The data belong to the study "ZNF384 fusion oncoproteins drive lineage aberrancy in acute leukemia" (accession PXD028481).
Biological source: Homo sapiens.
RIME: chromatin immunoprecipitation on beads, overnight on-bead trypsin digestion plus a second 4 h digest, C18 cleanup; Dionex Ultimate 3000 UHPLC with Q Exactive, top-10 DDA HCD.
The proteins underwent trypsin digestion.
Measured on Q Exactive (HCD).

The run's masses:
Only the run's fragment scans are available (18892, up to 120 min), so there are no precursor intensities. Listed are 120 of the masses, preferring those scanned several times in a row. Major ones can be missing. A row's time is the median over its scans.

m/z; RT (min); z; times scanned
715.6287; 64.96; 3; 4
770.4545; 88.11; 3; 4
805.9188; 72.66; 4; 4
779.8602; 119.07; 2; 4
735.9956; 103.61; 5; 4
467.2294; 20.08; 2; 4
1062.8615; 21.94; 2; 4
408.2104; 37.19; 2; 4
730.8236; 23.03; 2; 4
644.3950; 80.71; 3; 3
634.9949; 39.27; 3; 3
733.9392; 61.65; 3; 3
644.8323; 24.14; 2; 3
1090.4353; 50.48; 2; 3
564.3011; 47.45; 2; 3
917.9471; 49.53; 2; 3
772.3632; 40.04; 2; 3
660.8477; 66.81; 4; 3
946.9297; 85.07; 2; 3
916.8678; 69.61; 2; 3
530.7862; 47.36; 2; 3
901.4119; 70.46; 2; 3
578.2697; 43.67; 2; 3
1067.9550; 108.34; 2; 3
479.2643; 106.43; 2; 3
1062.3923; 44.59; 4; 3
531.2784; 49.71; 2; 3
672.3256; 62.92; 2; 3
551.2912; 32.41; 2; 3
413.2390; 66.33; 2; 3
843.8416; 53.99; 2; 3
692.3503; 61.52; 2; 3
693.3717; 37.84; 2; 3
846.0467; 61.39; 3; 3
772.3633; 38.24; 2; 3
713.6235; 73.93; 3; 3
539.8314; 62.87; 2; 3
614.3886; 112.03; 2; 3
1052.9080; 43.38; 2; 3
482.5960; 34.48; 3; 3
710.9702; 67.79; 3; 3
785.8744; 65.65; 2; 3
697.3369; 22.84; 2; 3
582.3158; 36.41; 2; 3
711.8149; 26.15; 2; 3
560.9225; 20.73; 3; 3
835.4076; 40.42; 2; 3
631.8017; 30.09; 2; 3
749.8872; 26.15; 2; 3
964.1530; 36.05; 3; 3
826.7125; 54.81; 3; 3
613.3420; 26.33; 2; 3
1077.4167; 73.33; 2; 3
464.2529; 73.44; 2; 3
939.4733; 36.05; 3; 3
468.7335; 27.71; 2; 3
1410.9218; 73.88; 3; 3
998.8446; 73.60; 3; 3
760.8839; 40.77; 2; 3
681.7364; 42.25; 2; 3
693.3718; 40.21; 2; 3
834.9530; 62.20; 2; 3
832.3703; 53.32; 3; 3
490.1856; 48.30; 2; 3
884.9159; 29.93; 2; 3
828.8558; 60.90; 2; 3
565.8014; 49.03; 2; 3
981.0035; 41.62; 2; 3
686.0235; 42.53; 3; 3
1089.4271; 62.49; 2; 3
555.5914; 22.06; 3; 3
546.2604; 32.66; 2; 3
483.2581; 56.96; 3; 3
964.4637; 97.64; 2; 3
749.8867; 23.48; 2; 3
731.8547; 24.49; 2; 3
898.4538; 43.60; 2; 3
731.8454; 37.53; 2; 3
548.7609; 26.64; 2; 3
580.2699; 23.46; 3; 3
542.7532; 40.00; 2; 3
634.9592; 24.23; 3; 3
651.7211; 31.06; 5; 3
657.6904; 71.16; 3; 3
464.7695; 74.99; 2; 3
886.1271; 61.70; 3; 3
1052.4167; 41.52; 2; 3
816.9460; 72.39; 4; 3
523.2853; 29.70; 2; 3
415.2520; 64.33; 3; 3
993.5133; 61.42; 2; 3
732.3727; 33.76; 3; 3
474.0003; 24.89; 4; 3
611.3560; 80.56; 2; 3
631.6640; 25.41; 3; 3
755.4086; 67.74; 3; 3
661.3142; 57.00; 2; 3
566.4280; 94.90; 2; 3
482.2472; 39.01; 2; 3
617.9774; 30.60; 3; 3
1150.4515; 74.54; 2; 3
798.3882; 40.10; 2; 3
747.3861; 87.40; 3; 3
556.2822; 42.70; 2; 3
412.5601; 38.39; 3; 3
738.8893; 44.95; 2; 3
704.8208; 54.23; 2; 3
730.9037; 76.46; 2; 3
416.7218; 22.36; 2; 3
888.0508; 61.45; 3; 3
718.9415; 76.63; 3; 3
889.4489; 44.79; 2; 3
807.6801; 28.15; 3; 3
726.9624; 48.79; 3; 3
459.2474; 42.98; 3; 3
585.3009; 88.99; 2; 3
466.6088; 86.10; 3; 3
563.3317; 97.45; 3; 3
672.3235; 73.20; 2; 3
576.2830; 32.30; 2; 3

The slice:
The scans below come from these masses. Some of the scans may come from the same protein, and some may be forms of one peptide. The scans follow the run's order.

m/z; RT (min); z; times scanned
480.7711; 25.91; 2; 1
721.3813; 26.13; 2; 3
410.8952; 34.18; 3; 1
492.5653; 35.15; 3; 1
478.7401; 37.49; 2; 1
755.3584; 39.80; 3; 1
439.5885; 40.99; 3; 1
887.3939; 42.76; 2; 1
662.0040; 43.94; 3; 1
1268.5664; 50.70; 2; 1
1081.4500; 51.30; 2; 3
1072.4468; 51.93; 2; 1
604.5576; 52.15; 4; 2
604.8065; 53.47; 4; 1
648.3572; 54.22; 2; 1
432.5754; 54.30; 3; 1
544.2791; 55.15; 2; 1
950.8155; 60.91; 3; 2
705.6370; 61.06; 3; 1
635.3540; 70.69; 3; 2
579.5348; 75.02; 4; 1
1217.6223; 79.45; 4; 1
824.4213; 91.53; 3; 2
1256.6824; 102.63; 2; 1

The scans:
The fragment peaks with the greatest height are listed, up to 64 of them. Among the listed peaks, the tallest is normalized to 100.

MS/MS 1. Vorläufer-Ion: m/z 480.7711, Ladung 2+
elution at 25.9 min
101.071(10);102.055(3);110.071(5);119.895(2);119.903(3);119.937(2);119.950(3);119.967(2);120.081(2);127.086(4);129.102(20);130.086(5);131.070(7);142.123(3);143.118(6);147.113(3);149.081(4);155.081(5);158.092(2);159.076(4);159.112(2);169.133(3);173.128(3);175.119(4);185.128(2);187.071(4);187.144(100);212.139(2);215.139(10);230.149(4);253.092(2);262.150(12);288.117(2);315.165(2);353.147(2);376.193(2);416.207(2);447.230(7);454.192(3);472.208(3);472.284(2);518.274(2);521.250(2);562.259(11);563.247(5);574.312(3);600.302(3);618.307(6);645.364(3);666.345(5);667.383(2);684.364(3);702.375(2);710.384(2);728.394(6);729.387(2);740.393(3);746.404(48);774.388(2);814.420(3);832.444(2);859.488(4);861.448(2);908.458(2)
Interpreted peaks: 147.113 y1; 618.307 y5; 746.404 y6; 859.488 y7; 215.139 b2; 129.102 y1-H2O; 130.086 y1-NH3; 600.302 y5-H2O; 728.394 y6-H2O; 187.144 a2; 102.055 immonium E
Top hit: TLKINDEK
Match confidence: 95%

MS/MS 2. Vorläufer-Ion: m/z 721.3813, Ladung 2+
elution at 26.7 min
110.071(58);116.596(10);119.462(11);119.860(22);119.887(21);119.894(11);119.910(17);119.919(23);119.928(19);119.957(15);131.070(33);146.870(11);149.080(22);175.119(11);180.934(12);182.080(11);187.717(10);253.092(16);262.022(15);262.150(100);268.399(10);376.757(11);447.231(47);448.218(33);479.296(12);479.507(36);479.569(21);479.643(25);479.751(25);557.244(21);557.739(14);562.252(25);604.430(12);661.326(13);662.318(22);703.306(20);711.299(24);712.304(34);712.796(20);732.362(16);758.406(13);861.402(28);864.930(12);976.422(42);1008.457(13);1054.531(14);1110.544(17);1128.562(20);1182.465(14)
Interpreted peaks: no assignments
Top hit: no peptide assigned

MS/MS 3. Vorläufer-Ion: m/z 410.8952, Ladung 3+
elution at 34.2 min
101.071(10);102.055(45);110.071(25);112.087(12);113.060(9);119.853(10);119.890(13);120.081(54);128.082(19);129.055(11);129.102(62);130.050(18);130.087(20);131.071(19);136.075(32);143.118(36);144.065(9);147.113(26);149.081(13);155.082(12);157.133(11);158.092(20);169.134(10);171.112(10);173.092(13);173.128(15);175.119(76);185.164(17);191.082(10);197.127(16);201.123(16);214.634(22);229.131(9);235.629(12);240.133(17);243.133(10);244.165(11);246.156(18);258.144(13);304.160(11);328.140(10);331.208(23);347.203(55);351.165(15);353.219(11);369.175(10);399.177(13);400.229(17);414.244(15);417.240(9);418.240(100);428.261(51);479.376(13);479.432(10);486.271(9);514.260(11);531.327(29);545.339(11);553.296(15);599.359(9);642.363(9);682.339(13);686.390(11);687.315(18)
Interpreted peaks: 175.119 y1; 246.156 y2; 347.203 y3; 418.240 y4; 531.327 y5; 258.144 b2; 158.092 y1-NH3; 229.131 y2-NH3; 400.229 y4-H2O; 642.363 y6-H2O; 240.133 b2-H2O; 353.219 b3-H2O; 553.296 b5-H2O; 682.339 b6-H2O; 102.055 a1; 112.087 immonium R-NH3
Top hit: EKLEAELATAR
Match confidence: 99%

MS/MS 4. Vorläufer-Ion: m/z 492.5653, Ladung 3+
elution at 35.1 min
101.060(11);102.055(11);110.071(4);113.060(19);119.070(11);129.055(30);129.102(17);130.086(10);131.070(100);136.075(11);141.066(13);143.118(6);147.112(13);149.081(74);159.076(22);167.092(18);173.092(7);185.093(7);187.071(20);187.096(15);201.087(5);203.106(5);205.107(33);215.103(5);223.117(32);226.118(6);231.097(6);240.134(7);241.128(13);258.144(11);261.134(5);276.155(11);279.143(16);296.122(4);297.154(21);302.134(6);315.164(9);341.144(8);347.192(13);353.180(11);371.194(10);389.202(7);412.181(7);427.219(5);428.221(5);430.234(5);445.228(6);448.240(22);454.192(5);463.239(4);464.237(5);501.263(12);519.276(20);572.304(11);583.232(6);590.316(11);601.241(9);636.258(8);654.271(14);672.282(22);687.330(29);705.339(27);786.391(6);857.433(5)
Interpreted peaks: 147.112 y1; 276.155 y2; 347.192 y3; 448.240 y4; 519.276 y5; 590.316 y6; 705.339 y7; 187.071 b2; 601.241 b6; 672.282 b7; 129.102 y1-H2O; 130.086 y1-NH3; 258.144 y2-H2O; 430.234 y4-H2O; 501.263 y5-H2O; 572.304 y6-H2O; 687.330 y7-H2O; 786.391 y8-H2O; 857.433 y9-H2O; 454.192 b5-H2O; 583.232 b6-H2O; 654.271 b7-H2O; 159.076 a2; 302.134 internal TEA; 315.164 internal AATA; 102.055 immonium E
Top hit: GET(-18.01)TTEAVDAATAEK
Match confidence: 25%
Next best: GETT(-18.01)TEAVDAATAEK, probability 25%; GETTT(-18.01)EAVDAATAEK, probability 25%; GETTTE(-18.01)AVDAATAEK, probability 5%; none of these, probability 20%

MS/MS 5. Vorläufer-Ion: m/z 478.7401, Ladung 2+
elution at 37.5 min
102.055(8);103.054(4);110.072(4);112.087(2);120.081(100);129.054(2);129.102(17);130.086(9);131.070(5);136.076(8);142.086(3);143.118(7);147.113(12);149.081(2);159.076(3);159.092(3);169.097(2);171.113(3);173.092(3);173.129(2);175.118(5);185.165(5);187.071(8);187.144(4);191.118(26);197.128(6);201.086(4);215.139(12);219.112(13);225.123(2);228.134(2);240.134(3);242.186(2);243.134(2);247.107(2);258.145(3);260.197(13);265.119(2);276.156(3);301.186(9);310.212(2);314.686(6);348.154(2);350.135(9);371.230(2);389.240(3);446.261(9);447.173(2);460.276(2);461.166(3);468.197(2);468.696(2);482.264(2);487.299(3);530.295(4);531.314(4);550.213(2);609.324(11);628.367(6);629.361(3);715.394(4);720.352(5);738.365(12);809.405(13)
Interpreted peaks: 147.113 y1; 260.197 y2; 389.240 y3; 446.261 y4; 609.324 y5; 738.365 y6; 809.405 y7; 219.112 b2; 348.154 b3; 129.102 y1-H2O; 130.086 y1-NH3; 242.186 y2-H2O; 371.230 y3-H2O; 720.352 y6-H2O; 191.118 a2; 159.076 internal GE-CO; 173.092 internal AE-CO; 187.071 internal GE; 201.086 internal AE; 215.139 internal EI-CO; 225.123 internal EI-H2O; 243.134 internal EI; 350.135 internal EYG; 102.055 immonium E; 120.081 immonium F; 136.076 immonium Y
Top hit: FAEYGEIK
Match confidence: 99%

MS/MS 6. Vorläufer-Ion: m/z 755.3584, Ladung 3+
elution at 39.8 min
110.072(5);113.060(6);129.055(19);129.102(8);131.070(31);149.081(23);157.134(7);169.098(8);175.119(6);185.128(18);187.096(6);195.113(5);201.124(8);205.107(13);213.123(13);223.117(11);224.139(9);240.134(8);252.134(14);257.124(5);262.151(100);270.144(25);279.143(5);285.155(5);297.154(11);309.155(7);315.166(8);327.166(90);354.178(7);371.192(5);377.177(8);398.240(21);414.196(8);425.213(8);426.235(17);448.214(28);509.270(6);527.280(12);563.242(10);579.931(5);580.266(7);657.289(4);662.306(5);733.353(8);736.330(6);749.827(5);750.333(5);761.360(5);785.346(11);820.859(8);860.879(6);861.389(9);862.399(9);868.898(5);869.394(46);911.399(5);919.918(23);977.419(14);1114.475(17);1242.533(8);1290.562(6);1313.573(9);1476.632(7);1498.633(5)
Interpreted peaks: 175.119 y1; 527.280 y10++; 869.394 y22++; 860.879 y22-NH3++; 240.134 b2-H2O; 169.098 b3-H2O++; 736.330 b10-H2O
Top hit: KEPGGGGGGGGGGGGGGGGVSSEKSGFR picked at isotope +1
Match confidence: 60%
Next best: none of these, probability 40%

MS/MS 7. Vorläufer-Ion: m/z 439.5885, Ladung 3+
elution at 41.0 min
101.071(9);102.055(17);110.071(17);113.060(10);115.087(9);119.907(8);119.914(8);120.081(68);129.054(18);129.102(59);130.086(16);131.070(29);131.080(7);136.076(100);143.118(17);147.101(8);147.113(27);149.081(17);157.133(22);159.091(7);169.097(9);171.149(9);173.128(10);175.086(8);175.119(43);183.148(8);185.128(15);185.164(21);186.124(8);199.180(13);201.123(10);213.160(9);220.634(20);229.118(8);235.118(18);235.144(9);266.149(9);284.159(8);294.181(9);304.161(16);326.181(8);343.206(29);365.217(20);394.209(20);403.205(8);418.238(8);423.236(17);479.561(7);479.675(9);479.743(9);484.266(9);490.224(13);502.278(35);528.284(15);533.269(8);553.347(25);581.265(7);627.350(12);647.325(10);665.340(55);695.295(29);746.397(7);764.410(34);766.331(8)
Interpreted peaks: 175.119 y1; 343.206 y3; 220.634 y4++; 553.347 y5; 235.118 b2; 403.205 b4; 502.278 b5; 665.340 b6; 764.410 b7; 326.181 y3-NH3; 423.236 y4-NH3; 484.266 b5-H2O; 647.325 b6-H2O; 746.397 b7-H2O; 266.149 internal PPA; 365.217 internal PPAV; 528.284 internal PPAVY; 627.350 internal PPAVYV; 110.071 immonium H; 136.076 immonium Y
Top hit: HPPAVYVLPPAR
Match confidence: 99%

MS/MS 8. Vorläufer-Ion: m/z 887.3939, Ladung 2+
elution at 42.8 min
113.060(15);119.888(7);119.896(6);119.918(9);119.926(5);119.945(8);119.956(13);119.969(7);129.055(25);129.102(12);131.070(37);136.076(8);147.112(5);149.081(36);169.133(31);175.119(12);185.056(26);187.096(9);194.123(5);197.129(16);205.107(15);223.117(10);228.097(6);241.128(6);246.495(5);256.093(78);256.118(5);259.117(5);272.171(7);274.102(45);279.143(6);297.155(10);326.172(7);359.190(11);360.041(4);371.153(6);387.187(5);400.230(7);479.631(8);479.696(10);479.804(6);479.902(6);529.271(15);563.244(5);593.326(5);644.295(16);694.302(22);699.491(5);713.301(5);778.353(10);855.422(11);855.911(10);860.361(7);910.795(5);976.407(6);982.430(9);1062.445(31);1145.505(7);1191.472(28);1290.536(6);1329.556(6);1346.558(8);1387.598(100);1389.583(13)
Interpreted peaks: 175.119 y1; 272.171 y2; 400.230 y4; 529.271 y5; 644.295 y6; 860.361 y8; 1062.445 y10; 1191.472 y11; 1290.536 y12; 1387.598 y13; 694.302 y13++; 274.102 b3; 387.187 b4; 479.696 y9-NH3++; 185.056 b2-H2O; 256.093 b3-H2O; 359.190 a4; 169.133 internal PV-CO; 197.129 internal PV; 326.172 internal PVE
Top hit: DSAIPVESDTDDEGAPR
Match confidence: 99%

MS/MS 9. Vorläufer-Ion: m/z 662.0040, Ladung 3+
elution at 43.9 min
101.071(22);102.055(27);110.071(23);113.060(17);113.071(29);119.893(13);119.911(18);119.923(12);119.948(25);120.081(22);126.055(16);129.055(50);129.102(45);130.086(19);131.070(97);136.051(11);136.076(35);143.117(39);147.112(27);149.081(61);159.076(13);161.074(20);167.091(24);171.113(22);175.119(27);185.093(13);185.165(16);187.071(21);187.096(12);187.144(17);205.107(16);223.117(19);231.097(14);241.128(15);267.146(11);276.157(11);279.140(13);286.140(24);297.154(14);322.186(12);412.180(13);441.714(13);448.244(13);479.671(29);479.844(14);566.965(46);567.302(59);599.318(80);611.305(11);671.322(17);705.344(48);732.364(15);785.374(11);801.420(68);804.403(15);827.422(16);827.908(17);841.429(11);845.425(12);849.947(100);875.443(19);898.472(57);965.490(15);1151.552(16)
Interpreted peaks: 175.119 y1; 671.322 y7; 785.374 y9; 441.714 y10++; 801.420 y18++; 849.947 y19++; 566.965 y19+++; 898.472 y20++; 599.318 y20+++; 841.429 y19-NH3++; 161.074 a2; 567.302 y19+++ isotope
Top hit: GMPPPLR(+28.03)GGPGGPGGPGGPMGR
Match confidence: 35%
Next best: none of these, probability 65%

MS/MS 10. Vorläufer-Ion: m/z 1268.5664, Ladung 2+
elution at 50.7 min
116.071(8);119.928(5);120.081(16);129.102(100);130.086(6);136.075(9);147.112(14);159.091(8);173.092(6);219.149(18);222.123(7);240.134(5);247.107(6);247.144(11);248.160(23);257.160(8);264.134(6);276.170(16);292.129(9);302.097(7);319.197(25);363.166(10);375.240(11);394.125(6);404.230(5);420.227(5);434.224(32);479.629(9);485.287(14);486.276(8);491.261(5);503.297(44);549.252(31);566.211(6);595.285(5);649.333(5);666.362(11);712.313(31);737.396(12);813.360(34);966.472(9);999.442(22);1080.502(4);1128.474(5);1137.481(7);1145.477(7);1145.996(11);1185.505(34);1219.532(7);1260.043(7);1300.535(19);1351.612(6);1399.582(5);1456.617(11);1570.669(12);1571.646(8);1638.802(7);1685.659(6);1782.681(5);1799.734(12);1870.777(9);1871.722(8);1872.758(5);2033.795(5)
Interpreted peaks: 147.112 y1; 248.160 y2; 319.197 y3; 434.224 y4; 549.252 y5; 712.313 y6; 813.360 y7; 999.442 y8; 1128.474 y9; 1185.505 y10; 1300.535 y11; 1399.582 y12; 1456.617 y13; 1570.669 y14; 1799.734 y16; 1870.777 y17; 247.144 b2; 375.240 b3; 503.297 b4; 666.362 b5; 737.396 b6; 966.472 b8; 1080.502 b9; 1351.612 b12; 129.102 y1-H2O; 130.086 y1-NH3; 1782.681 y16-NH3; 485.287 b4-H2O; 486.276 b4-NH3; 649.333 b5-NH3; 219.149 a2; 1260.043 prec-NH3++; 173.092 internal AT; 257.160 internal KQ; 264.134 internal QY-CO; 276.170 internal FK; 292.129 internal QY; 302.097 internal DGE; 363.166 internal QYA; 394.125 internal YDD; 404.230 internal FKQ; 420.227 internal KQY; 491.261 internal KQYA; 120.081 immonium F; 136.075 immonium Y; 159.091 immonium W
Top hit: VFKQYANDNGVDGEWTYDDATK
Match confidence: 99%

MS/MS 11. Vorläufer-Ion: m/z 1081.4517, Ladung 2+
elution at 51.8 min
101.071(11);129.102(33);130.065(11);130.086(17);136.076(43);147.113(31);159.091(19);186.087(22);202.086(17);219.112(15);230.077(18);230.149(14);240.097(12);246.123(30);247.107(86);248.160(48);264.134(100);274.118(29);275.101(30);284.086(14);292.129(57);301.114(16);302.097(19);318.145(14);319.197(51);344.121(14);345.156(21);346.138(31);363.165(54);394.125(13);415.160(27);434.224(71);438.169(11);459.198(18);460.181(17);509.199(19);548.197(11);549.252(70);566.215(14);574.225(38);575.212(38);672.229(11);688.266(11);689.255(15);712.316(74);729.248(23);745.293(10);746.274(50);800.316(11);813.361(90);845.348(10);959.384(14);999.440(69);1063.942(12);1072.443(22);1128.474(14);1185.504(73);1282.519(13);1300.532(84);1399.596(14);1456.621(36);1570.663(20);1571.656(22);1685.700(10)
Against scan 10, the neutral mass is about 374.23 Da lighter. Shared peaks include scan 10's y7, y8, y9, y10, y11, y12, y13 and y14. Moved by the same mass: scan 10's b5 to 292.129 (b2 here), b6 to 363.165 (b3 here).
Interpreted peaks: 147.113 y1; 248.160 y2; 319.197 y3; 434.224 y4; 549.252 y5; 712.316 y6; 813.361 y7; 999.440 y8; 1128.474 y9; 1185.504 y10; 1300.532 y11; 1399.596 y12; 1456.621 y13; 1570.663 y14; 1685.700 y15; 292.129 b2; 363.165 b3; 129.102 y1-H2O; 130.086 y1-NH3; 230.149 y2-H2O; 1282.519 y11-H2O; 274.118 b2-H2O; 275.101 b2-NH3; 345.156 b3-H2O; 346.138 b3-NH3; 459.198 b4-H2O; 460.181 b4-NH3; 574.225 b5-H2O; 575.212 b5-NH3; 688.266 b6-H2O; 689.255 b6-NH3; 745.293 b7-H2O; 746.274 b7-NH3; 845.348 b8-NH3; 959.384 b9-H2O; 101.071 a1; 264.134 a2; 1072.443 prec-H2O++; 186.087 internal AN; 230.077 internal ND; 284.086 internal DGE-H2O; 301.114 internal AND; 302.097 internal DGE; 344.121 internal NDN; 394.125 internal YDD; 415.160 internal ANDN; 136.076 immonium Y; 159.091 immonium W; 1571.656 y14 isotope
Top hit: QYANDNGVDGEWTYDDATK
Match confidence: 99%

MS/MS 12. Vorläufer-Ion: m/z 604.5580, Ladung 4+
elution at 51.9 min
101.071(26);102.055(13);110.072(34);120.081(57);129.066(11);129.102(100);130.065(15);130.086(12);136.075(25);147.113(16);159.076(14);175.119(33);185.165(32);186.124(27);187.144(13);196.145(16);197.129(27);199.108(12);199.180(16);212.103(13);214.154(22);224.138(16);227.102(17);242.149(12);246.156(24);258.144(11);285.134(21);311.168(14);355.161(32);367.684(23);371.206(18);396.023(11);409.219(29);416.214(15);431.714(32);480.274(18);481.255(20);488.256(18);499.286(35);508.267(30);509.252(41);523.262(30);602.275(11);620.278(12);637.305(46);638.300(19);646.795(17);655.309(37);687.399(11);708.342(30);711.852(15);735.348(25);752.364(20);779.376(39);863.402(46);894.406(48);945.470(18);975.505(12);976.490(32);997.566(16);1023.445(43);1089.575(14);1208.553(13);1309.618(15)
Interpreted peaks: 175.119 y1; 246.156 y2; 409.219 y3; 523.262 y4; 637.305 y5; 708.342 y6; 779.376 y7; 894.406 y8; 1023.445 y9; 1208.553 y11; 1309.618 y12; 655.309 y12++; 711.852 y13++; 945.470 y17++; 242.149 b2; 752.364 b6; 620.278 y5-NH3; 646.795 y12-NH3++; 224.138 b2-H2O; 371.206 b3-H2O; 508.267 b4-H2O; 509.252 b4-NH3; 735.348 b6-NH3; 367.684 b6-H2O++; 863.402 b7-NH3; 431.714 b7-H2O++; 975.505 b8-H2O; 976.490 b8-NH3; 488.256 b8-H2O++; 1089.575 b9-NH3; 101.071 a1; 214.154 a2; 159.076 internal TG; 186.124 internal GK; 199.108 internal PE-CO; 227.102 internal PE; 258.144 internal KE; 285.134 internal FH; 355.161 internal PEQ; 416.214 internal TGKE; 102.055 immonium E; 110.072 immonium H; 120.081 immonium F; 136.075 immonium Y
Top hit: QLFHPEQLITGKEDAANNYAR
Match confidence: 99%

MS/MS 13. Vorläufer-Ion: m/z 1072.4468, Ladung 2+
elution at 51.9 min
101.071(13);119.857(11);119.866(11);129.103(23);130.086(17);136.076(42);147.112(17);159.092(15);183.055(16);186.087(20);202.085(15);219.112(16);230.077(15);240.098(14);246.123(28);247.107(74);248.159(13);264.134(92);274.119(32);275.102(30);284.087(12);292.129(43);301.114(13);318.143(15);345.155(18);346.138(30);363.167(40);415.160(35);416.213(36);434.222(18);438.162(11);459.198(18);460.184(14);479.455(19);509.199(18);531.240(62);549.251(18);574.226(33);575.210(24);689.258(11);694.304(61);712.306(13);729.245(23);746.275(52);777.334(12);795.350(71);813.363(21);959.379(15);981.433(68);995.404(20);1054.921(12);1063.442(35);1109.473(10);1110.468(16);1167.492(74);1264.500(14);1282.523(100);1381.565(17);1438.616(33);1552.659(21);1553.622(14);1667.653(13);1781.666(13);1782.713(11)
Interpreted peaks: no assignments
Top hit: no peptide assigned

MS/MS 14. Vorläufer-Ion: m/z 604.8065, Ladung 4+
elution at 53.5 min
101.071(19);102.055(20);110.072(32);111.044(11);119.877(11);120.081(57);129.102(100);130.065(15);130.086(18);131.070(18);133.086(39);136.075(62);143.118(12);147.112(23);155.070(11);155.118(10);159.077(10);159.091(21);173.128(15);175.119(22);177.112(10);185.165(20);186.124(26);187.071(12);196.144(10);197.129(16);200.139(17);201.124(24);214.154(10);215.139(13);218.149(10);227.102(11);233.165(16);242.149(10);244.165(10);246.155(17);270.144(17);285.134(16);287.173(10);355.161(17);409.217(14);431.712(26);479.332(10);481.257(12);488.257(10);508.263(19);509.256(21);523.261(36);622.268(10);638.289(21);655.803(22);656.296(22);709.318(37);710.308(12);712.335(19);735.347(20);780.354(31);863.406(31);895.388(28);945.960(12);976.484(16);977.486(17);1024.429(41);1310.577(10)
Relative to scan 12, the neutral mass is about 0.99 Da heavier. Shared peaks include that scan's b2, y1, y2, y3 and y4. Shifted by that mass, divided by the ion's charge: scan 12's y5 to 638.289, y7 to 780.354, y8 to 895.388, y9 to 1024.429, y12++ to 655.803.
Interpreted peaks: 175.119 y1; 246.155 y2; 409.217 y3; 523.261 y4; 638.289 y5; 709.318 y6; 355.161 y6++; 780.354 y7; 895.388 y8; 1024.429 y9; 1310.577 y12; 655.803 y12++; 712.335 y13++; 945.960 y17++; 242.149 b2; 508.263 b4-H2O; 509.256 b4-NH3; 735.347 b6-NH3; 863.406 b7-NH3; 431.712 b7-H2O++; 976.484 b8-NH3; 488.257 b8-H2O++; 101.071 a1; 214.154 a2; 159.077 internal TG; 186.124 internal GK; 187.071 internal DA; 197.129 internal IT-H2O; 215.139 internal IT; 227.102 internal PE; 285.134 internal FH; 102.055 immonium E; 110.072 immonium H; 120.081 immonium F; 136.075 immonium Y; 977.486 b8-NH3 isotope
Top hit: QLFHPEQLITGKEDAAN(+0.98)NYAR
Match confidence: 95%

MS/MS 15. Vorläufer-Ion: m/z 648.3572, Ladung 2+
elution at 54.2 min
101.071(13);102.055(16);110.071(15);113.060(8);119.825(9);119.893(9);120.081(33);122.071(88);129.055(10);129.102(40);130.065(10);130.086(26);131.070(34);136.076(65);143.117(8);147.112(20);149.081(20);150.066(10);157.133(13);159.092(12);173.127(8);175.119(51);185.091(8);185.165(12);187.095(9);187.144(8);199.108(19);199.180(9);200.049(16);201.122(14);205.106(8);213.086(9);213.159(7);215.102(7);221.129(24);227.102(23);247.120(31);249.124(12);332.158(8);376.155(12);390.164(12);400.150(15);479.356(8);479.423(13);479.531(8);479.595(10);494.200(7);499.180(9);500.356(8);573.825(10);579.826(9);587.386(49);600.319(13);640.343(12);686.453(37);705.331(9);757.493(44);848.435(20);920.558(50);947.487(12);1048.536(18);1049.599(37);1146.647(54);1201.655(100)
Interpreted peaks: 147.112 y1; 587.386 y5; 686.453 y6; 757.493 y7; 129.102 y1-H2O; 130.086 y1-NH3; 201.122 y2-NH3; 101.071 immonium Q
Top hit: (-17.03)-QQNNAAVKIQAK
Match confidence: 90%

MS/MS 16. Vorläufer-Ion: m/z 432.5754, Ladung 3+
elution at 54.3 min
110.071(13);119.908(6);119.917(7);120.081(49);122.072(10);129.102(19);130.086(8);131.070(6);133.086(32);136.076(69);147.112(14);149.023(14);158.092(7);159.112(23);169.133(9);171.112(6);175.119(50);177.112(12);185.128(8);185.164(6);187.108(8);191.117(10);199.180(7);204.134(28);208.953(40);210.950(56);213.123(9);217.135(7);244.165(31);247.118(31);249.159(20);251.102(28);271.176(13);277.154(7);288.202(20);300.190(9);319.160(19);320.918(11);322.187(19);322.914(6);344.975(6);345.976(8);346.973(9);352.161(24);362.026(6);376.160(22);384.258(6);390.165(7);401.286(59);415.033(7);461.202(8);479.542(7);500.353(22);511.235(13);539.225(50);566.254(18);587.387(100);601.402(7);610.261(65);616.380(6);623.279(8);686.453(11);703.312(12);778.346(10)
The same neutral mass as scan 15, at another charge and at about the same time. Recurring here: that scan's y1, y5 and y6.
Interpreted peaks: 147.112 y1; 587.387 y5; 686.453 y6; 539.225 b5; 610.261 b6; 129.102 y1-H2O; 130.086 y1-NH3
Top hit: (-17.03)-QQNNAAVKIQAK
Match confidence: 85%
Next best: none of these, probability 15%

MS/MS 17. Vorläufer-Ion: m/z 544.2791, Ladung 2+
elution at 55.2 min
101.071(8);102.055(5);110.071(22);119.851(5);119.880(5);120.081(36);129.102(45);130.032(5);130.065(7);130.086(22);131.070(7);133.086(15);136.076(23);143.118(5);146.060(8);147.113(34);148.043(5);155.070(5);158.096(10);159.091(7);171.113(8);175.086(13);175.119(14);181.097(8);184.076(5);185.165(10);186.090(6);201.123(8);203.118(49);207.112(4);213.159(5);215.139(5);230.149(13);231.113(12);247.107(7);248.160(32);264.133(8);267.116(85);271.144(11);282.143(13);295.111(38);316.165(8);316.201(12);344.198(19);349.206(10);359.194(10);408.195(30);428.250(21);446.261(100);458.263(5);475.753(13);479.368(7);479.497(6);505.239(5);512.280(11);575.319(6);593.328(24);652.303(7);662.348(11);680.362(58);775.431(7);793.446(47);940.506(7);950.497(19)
Interpreted peaks: 147.113 y1; 248.160 y2; 349.206 y3; 446.261 y4; 593.328 y5; 680.362 y6; 793.446 y7; 940.506 y8; 295.111 b2; 408.195 b3; 129.102 y1-H2O; 130.086 y1-NH3; 230.149 y2-H2O; 428.250 y4-H2O; 575.319 y5-H2O; 662.348 y6-H2O; 775.431 y7-H2O; 231.113 b2-CH4SO; 344.198 b3-CH4SO; 267.116 a2; 512.280 prec-CH4SO++; 201.123 internal LS; 120.081 immonium F
Top hit: M(+15.99)FLSFPTTK
Match confidence: 99%

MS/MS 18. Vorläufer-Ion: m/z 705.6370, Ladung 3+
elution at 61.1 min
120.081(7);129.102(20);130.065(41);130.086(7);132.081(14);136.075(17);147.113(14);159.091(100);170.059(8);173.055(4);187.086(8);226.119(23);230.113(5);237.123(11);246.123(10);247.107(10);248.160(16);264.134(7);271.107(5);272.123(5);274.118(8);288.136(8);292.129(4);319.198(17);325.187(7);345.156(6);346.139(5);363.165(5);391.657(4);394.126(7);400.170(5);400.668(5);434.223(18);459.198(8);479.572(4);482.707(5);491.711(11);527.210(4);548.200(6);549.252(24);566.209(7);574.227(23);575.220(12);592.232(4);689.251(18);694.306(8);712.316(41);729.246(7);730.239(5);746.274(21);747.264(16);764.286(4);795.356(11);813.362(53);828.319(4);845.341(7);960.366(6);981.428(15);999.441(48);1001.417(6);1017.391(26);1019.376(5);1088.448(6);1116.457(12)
Interpreted peaks: 147.113 y1; 248.160 y2; 319.198 y3; 434.223 y4; 549.252 y5; 712.316 y6; 813.362 y7; 999.441 y8; 346.139 b3; 689.251 b6; 746.274 b7; 845.341 b8; 960.366 b9; 1017.391 b10; 1116.457 b11; 129.102 y1-H2O; 130.086 y1-NH3; 694.306 y6-H2O; 795.356 y7-H2O; 981.428 y8-H2O; 491.711 y8-NH3++; 729.246 b7-NH3; 828.319 b8-NH3; 247.107 a2; 173.055 internal DG; 272.123 internal GVD; 288.136 internal WT; 394.126 internal YDD; 136.075 immonium Y; 159.091 immonium W
Top hit: (-17.03)-QYANDNGVDGVWTYDDATK
Match confidence: 99%

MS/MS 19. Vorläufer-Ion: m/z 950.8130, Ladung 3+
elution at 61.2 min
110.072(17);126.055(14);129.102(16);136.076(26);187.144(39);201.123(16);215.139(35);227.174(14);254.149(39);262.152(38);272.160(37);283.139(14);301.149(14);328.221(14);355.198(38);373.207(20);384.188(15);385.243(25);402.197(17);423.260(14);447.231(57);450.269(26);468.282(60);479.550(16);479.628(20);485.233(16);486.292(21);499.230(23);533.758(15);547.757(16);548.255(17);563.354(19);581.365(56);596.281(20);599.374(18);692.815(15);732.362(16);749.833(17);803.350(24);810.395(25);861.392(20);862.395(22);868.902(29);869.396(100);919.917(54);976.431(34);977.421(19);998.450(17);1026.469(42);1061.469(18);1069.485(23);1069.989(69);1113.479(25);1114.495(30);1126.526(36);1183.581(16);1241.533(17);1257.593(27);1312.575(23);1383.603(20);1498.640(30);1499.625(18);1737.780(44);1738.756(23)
Interpreted peaks: no assignments
Top hit: none found

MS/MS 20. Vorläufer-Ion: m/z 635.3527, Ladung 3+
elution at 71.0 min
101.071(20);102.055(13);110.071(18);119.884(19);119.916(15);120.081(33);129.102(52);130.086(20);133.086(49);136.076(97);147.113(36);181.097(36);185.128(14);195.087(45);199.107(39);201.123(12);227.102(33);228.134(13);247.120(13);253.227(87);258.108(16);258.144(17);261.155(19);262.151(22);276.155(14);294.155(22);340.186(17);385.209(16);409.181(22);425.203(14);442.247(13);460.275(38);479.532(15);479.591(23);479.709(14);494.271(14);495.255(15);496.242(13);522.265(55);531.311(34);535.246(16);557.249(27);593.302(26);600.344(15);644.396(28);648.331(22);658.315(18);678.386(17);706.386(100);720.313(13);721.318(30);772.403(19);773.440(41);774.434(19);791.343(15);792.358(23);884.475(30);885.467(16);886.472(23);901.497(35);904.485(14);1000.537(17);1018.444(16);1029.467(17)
Interpreted peaks: 147.113 y1; 276.155 y2; 460.275 y4; 531.311 y5; 644.396 y6; 773.440 y7; 901.497 y8; 195.087 b2; 294.155 b3; 409.181 b4; 522.265 b5; 706.386 b7; 904.485 b9; 129.102 y1-H2O; 130.086 y1-NH3; 258.144 y2-H2O; 884.475 y8-NH3; 442.247 y8-H2O++; 886.472 b9-H2O; 494.271 a5; 385.209 internal ELAA; 101.071 immonium Q; 102.055 immonium E; 110.071 immonium H
Top hit: GHVDILAPTVQELAALEK
Match confidence: 99%

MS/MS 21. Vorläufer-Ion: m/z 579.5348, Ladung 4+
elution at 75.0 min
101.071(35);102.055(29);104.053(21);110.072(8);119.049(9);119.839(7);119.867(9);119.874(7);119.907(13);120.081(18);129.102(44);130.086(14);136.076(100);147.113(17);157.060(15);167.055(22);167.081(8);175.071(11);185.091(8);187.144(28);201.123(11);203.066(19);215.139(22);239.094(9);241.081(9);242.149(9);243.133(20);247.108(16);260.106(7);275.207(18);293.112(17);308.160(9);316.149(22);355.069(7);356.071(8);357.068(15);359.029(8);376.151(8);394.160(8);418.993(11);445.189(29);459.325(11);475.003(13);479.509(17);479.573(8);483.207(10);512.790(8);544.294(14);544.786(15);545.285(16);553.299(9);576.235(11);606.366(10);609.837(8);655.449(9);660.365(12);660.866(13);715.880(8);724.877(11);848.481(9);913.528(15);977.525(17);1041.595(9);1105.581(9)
Interpreted peaks: 147.113 y1; 275.207 y2; 459.325 y4; 606.366 y5; 848.481 y7; 977.525 y8; 1105.581 y9; 553.299 y9++; 609.837 y10++; 660.365 y11++; 724.877 y12++; 203.066 b2; 316.149 b3; 445.189 b4; 576.235 b5; 129.102 y1-H2O; 130.086 y1-NH3; 655.449 y6-CH4SO; 913.528 y8-CH4SO; 1041.595 y9-CH4SO; 544.294 y9-H2O++; 544.786 y9-NH3++; 715.880 y12-H2O++; 175.071 a2; 187.144 internal TL-CO; 215.139 internal TL; 242.149 internal LQ; 243.133 internal LE; 260.106 internal MQ; 293.112 internal YE; 376.151 internal YET-H2O; 394.160 internal YET; 101.071 immonium Q; 102.055 immonium E; 104.053 immonium M; 136.076 immonium Y; 545.285 y9-NH3++ isotope; 660.866 y11++ isotope
Top hit: SDLEMQYETLQEELM(+15.99)ALKK
Match confidence: 99%

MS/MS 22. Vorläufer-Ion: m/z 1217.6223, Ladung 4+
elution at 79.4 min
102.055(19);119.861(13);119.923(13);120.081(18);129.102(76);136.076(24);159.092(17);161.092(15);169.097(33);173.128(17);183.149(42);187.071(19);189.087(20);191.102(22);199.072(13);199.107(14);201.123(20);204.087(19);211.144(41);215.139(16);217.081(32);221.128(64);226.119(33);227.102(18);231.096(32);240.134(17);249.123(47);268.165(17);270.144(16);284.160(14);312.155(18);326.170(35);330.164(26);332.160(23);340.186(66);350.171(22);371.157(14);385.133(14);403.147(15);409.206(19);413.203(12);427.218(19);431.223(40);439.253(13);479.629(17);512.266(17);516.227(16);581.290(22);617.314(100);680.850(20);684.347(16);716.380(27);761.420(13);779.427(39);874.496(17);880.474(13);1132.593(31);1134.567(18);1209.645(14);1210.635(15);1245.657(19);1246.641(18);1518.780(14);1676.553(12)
Interpreted peaks: no assignments
Top hit: none found

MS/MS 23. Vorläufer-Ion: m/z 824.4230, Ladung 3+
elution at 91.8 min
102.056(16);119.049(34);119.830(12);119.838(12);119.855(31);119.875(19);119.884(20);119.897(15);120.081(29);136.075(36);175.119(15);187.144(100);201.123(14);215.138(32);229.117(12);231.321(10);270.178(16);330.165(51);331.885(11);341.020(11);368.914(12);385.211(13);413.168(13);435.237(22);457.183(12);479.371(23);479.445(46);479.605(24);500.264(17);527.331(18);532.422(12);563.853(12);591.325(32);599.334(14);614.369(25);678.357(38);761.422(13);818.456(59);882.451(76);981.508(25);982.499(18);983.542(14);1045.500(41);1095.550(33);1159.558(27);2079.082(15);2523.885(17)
Interpreted peaks: 175.119 y1; 435.237 y3; 591.325 y5; 678.357 y6; 882.451 y8; 1045.500 y9; 1159.558 y10; 215.138 b2; 330.165 b3; 500.264 b5; 599.334 b6; 527.331 y5-CH4SO; 1095.550 y10-CH4SO; 981.508 b10-H2O; 187.144 a2; 201.123 internal VT; 229.117 internal ID; 270.178 internal IGV; 102.056 immonium E; 120.081 immonium F; 136.075 immonium Y
Top hit: TIDIGVVTAEEALNYGFSGVM(+15.99)LR
Match confidence: 99%

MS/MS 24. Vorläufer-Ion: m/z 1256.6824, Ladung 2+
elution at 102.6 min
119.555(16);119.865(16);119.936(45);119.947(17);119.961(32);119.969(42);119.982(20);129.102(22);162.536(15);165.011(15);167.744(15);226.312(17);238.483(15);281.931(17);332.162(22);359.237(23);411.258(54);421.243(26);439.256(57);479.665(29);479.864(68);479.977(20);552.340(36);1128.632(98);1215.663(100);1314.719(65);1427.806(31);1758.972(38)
Interpreted peaks: 359.237 y3; 1128.632 y11; 1215.663 y12; 1314.719 y13; 1427.806 y14; 1758.972 y17; 439.256 b4; 552.340 b5; 421.243 b4-H2O; 411.258 a4; 332.162 internal PSF
Top hit: (-17.03)-QITIIDSPSFIVSPLNSSSALALR
Match confidence: 90%

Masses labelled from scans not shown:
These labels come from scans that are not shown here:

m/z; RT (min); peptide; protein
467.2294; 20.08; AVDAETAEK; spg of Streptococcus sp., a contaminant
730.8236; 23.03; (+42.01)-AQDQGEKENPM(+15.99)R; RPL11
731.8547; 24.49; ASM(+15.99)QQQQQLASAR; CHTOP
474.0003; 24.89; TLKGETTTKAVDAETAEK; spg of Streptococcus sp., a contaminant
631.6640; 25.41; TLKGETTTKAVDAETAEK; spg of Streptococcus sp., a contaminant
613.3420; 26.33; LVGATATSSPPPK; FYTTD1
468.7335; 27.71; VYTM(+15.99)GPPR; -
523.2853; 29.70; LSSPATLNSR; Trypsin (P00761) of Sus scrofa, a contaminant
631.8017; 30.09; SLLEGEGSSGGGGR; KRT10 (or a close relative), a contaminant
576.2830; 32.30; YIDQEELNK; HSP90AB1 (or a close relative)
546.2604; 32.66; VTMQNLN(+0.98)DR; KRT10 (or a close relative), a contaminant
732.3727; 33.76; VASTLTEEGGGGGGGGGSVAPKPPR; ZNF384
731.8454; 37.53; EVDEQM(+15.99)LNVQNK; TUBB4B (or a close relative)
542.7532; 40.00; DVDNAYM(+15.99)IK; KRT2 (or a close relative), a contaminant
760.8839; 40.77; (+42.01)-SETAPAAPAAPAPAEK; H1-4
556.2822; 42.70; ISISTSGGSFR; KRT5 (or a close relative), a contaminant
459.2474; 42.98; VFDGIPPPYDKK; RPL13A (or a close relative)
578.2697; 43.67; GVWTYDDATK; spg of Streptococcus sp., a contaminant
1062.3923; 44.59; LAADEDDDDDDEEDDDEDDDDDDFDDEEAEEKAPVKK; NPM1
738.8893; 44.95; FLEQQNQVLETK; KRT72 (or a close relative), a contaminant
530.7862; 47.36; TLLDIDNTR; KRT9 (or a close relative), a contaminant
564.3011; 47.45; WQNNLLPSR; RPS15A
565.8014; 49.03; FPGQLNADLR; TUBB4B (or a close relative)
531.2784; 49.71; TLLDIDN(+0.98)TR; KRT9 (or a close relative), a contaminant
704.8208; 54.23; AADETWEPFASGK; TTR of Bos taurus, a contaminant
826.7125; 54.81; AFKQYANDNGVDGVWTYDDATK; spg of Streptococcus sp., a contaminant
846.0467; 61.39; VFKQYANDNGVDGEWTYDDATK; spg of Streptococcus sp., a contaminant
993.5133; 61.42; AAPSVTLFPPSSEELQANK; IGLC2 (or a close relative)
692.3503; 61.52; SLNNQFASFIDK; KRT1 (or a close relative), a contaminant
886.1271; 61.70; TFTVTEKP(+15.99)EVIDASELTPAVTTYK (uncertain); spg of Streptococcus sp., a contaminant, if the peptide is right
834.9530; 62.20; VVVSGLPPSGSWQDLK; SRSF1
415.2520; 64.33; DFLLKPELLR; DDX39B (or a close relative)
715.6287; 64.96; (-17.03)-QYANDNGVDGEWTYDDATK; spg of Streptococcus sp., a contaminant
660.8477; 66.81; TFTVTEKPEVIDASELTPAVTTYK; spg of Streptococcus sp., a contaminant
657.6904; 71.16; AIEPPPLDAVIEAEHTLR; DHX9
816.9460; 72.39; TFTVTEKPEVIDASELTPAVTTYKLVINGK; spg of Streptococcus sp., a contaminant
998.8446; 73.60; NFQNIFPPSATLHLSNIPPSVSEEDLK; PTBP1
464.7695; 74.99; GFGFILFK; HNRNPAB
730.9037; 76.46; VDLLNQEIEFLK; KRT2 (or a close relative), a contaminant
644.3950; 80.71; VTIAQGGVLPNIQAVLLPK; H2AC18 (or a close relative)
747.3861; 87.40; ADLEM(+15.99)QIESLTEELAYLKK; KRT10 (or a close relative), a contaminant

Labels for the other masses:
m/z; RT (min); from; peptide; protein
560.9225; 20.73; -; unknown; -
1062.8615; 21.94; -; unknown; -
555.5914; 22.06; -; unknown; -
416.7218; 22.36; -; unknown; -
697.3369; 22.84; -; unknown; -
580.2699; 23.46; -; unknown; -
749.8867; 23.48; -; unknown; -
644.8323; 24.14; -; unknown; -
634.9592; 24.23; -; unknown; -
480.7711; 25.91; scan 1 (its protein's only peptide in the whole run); TLKINDEK; ARFGEF2 (rests on one peptide)
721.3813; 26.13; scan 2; unknown; -
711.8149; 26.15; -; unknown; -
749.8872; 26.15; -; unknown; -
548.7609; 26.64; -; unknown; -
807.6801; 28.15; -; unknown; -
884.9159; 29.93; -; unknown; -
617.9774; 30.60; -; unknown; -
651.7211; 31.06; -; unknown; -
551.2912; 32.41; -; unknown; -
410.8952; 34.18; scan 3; EKLEAELATAR; AMOT
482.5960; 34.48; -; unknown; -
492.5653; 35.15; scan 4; GET(-18.01)TTEAVDAATAEK (site uncertain); spg of Streptococcus sp., a contaminant
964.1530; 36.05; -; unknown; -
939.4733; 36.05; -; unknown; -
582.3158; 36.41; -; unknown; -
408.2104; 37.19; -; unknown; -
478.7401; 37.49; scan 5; FAEYGEIK; RBM8A
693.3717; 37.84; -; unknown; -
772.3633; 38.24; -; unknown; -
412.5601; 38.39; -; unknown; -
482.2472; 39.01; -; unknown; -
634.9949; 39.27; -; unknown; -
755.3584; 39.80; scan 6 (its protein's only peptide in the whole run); KEPGGGGGGGGGGGGGGGGVSSEKSGFR picked at isotope +1 (uncertain); ZNF503, if the peptide is right (rests on one peptide)
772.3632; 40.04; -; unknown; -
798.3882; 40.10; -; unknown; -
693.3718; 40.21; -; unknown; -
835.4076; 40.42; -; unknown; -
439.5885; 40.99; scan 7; HPPAVYVLPPAR; -
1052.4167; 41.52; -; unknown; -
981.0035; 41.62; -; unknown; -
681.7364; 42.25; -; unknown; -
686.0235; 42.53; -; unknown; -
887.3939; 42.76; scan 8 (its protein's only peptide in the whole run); DSAIPVESDTDDEGAPR; NMD3 (rests on one peptide)
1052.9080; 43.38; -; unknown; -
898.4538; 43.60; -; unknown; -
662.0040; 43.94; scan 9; GMPPPLR(+28.03)GGPGGPGGPGGPMGR (only a guess); EWSR1, if the peptide is right
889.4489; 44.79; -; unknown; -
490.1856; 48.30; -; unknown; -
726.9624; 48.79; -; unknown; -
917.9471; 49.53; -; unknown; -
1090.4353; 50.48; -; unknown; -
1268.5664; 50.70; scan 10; VFKQYANDNGVDGEWTYDDATK; spg of Streptococcus sp., a contaminant
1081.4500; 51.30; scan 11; QYANDNGVDGEWTYDDATK; spg of Streptococcus sp., a contaminant
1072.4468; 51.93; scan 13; unknown; -
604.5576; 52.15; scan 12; QLFHPEQLITGKEDAANNYAR; TUBA1B (or a close relative)
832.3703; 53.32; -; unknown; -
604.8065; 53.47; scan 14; QLFHPEQLITGKEDAAN(+0.98)NYAR; TUBA1B (or a close relative)
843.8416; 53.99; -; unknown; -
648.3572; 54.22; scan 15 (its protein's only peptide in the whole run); (-17.03)-QQNNAAVKIQAK; LRRIQ1 (rests on one peptide)
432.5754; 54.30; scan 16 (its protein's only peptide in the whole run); (-17.03)-QQNNAAVKIQAK; LRRIQ1 (rests on one peptide)
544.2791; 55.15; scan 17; M(+15.99)FLSFPTTK; HBA of Bos taurus (or a close relative), a contaminant
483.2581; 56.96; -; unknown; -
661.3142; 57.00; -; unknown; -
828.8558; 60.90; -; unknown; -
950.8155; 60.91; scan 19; unknown; -
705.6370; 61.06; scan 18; (-17.03)-QYANDNGVDGVWTYDDATK; spg of Streptococcus sp., a contaminant
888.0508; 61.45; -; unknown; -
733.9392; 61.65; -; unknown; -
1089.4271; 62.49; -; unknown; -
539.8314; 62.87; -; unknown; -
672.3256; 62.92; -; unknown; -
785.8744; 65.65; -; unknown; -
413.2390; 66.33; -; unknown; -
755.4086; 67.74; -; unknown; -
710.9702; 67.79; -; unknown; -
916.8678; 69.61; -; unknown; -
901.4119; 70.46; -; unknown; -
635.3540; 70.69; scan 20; GHVDILAPTVQELAALEK; DDX1
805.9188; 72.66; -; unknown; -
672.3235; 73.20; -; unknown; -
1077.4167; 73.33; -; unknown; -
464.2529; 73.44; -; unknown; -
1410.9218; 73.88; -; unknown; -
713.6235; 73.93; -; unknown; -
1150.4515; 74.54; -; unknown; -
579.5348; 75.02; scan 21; SDLEMQYETLQEELM(+15.99)ALKK; KRT9 (or a close relative), a contaminant
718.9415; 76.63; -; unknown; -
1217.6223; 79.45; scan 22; unknown; -
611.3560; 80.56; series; probably a PEG-type polymer or detergent, one of a series with steps of C2H4O; -
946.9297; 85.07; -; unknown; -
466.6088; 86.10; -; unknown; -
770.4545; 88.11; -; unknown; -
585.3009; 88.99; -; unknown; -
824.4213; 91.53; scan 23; TIDIGVVTAEEALNYGFSGVM(+15.99)LR; NDUFS2
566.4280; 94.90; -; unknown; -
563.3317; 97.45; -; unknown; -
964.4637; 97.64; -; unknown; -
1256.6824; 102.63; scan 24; (-17.03)-QITIIDSPSFIVSPLNSSSALALR; GNL3
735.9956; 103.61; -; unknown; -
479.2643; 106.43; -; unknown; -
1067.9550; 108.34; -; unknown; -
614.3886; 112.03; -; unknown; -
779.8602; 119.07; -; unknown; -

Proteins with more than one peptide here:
- Scans 4, 10, 11 and 18: 4 peptides of Immunoglobulin G-binding protein G (spg, P06654, Streptococcus sp.), a common contaminant. These scans cover residues 240-276 and 328-346 of its 448 residues.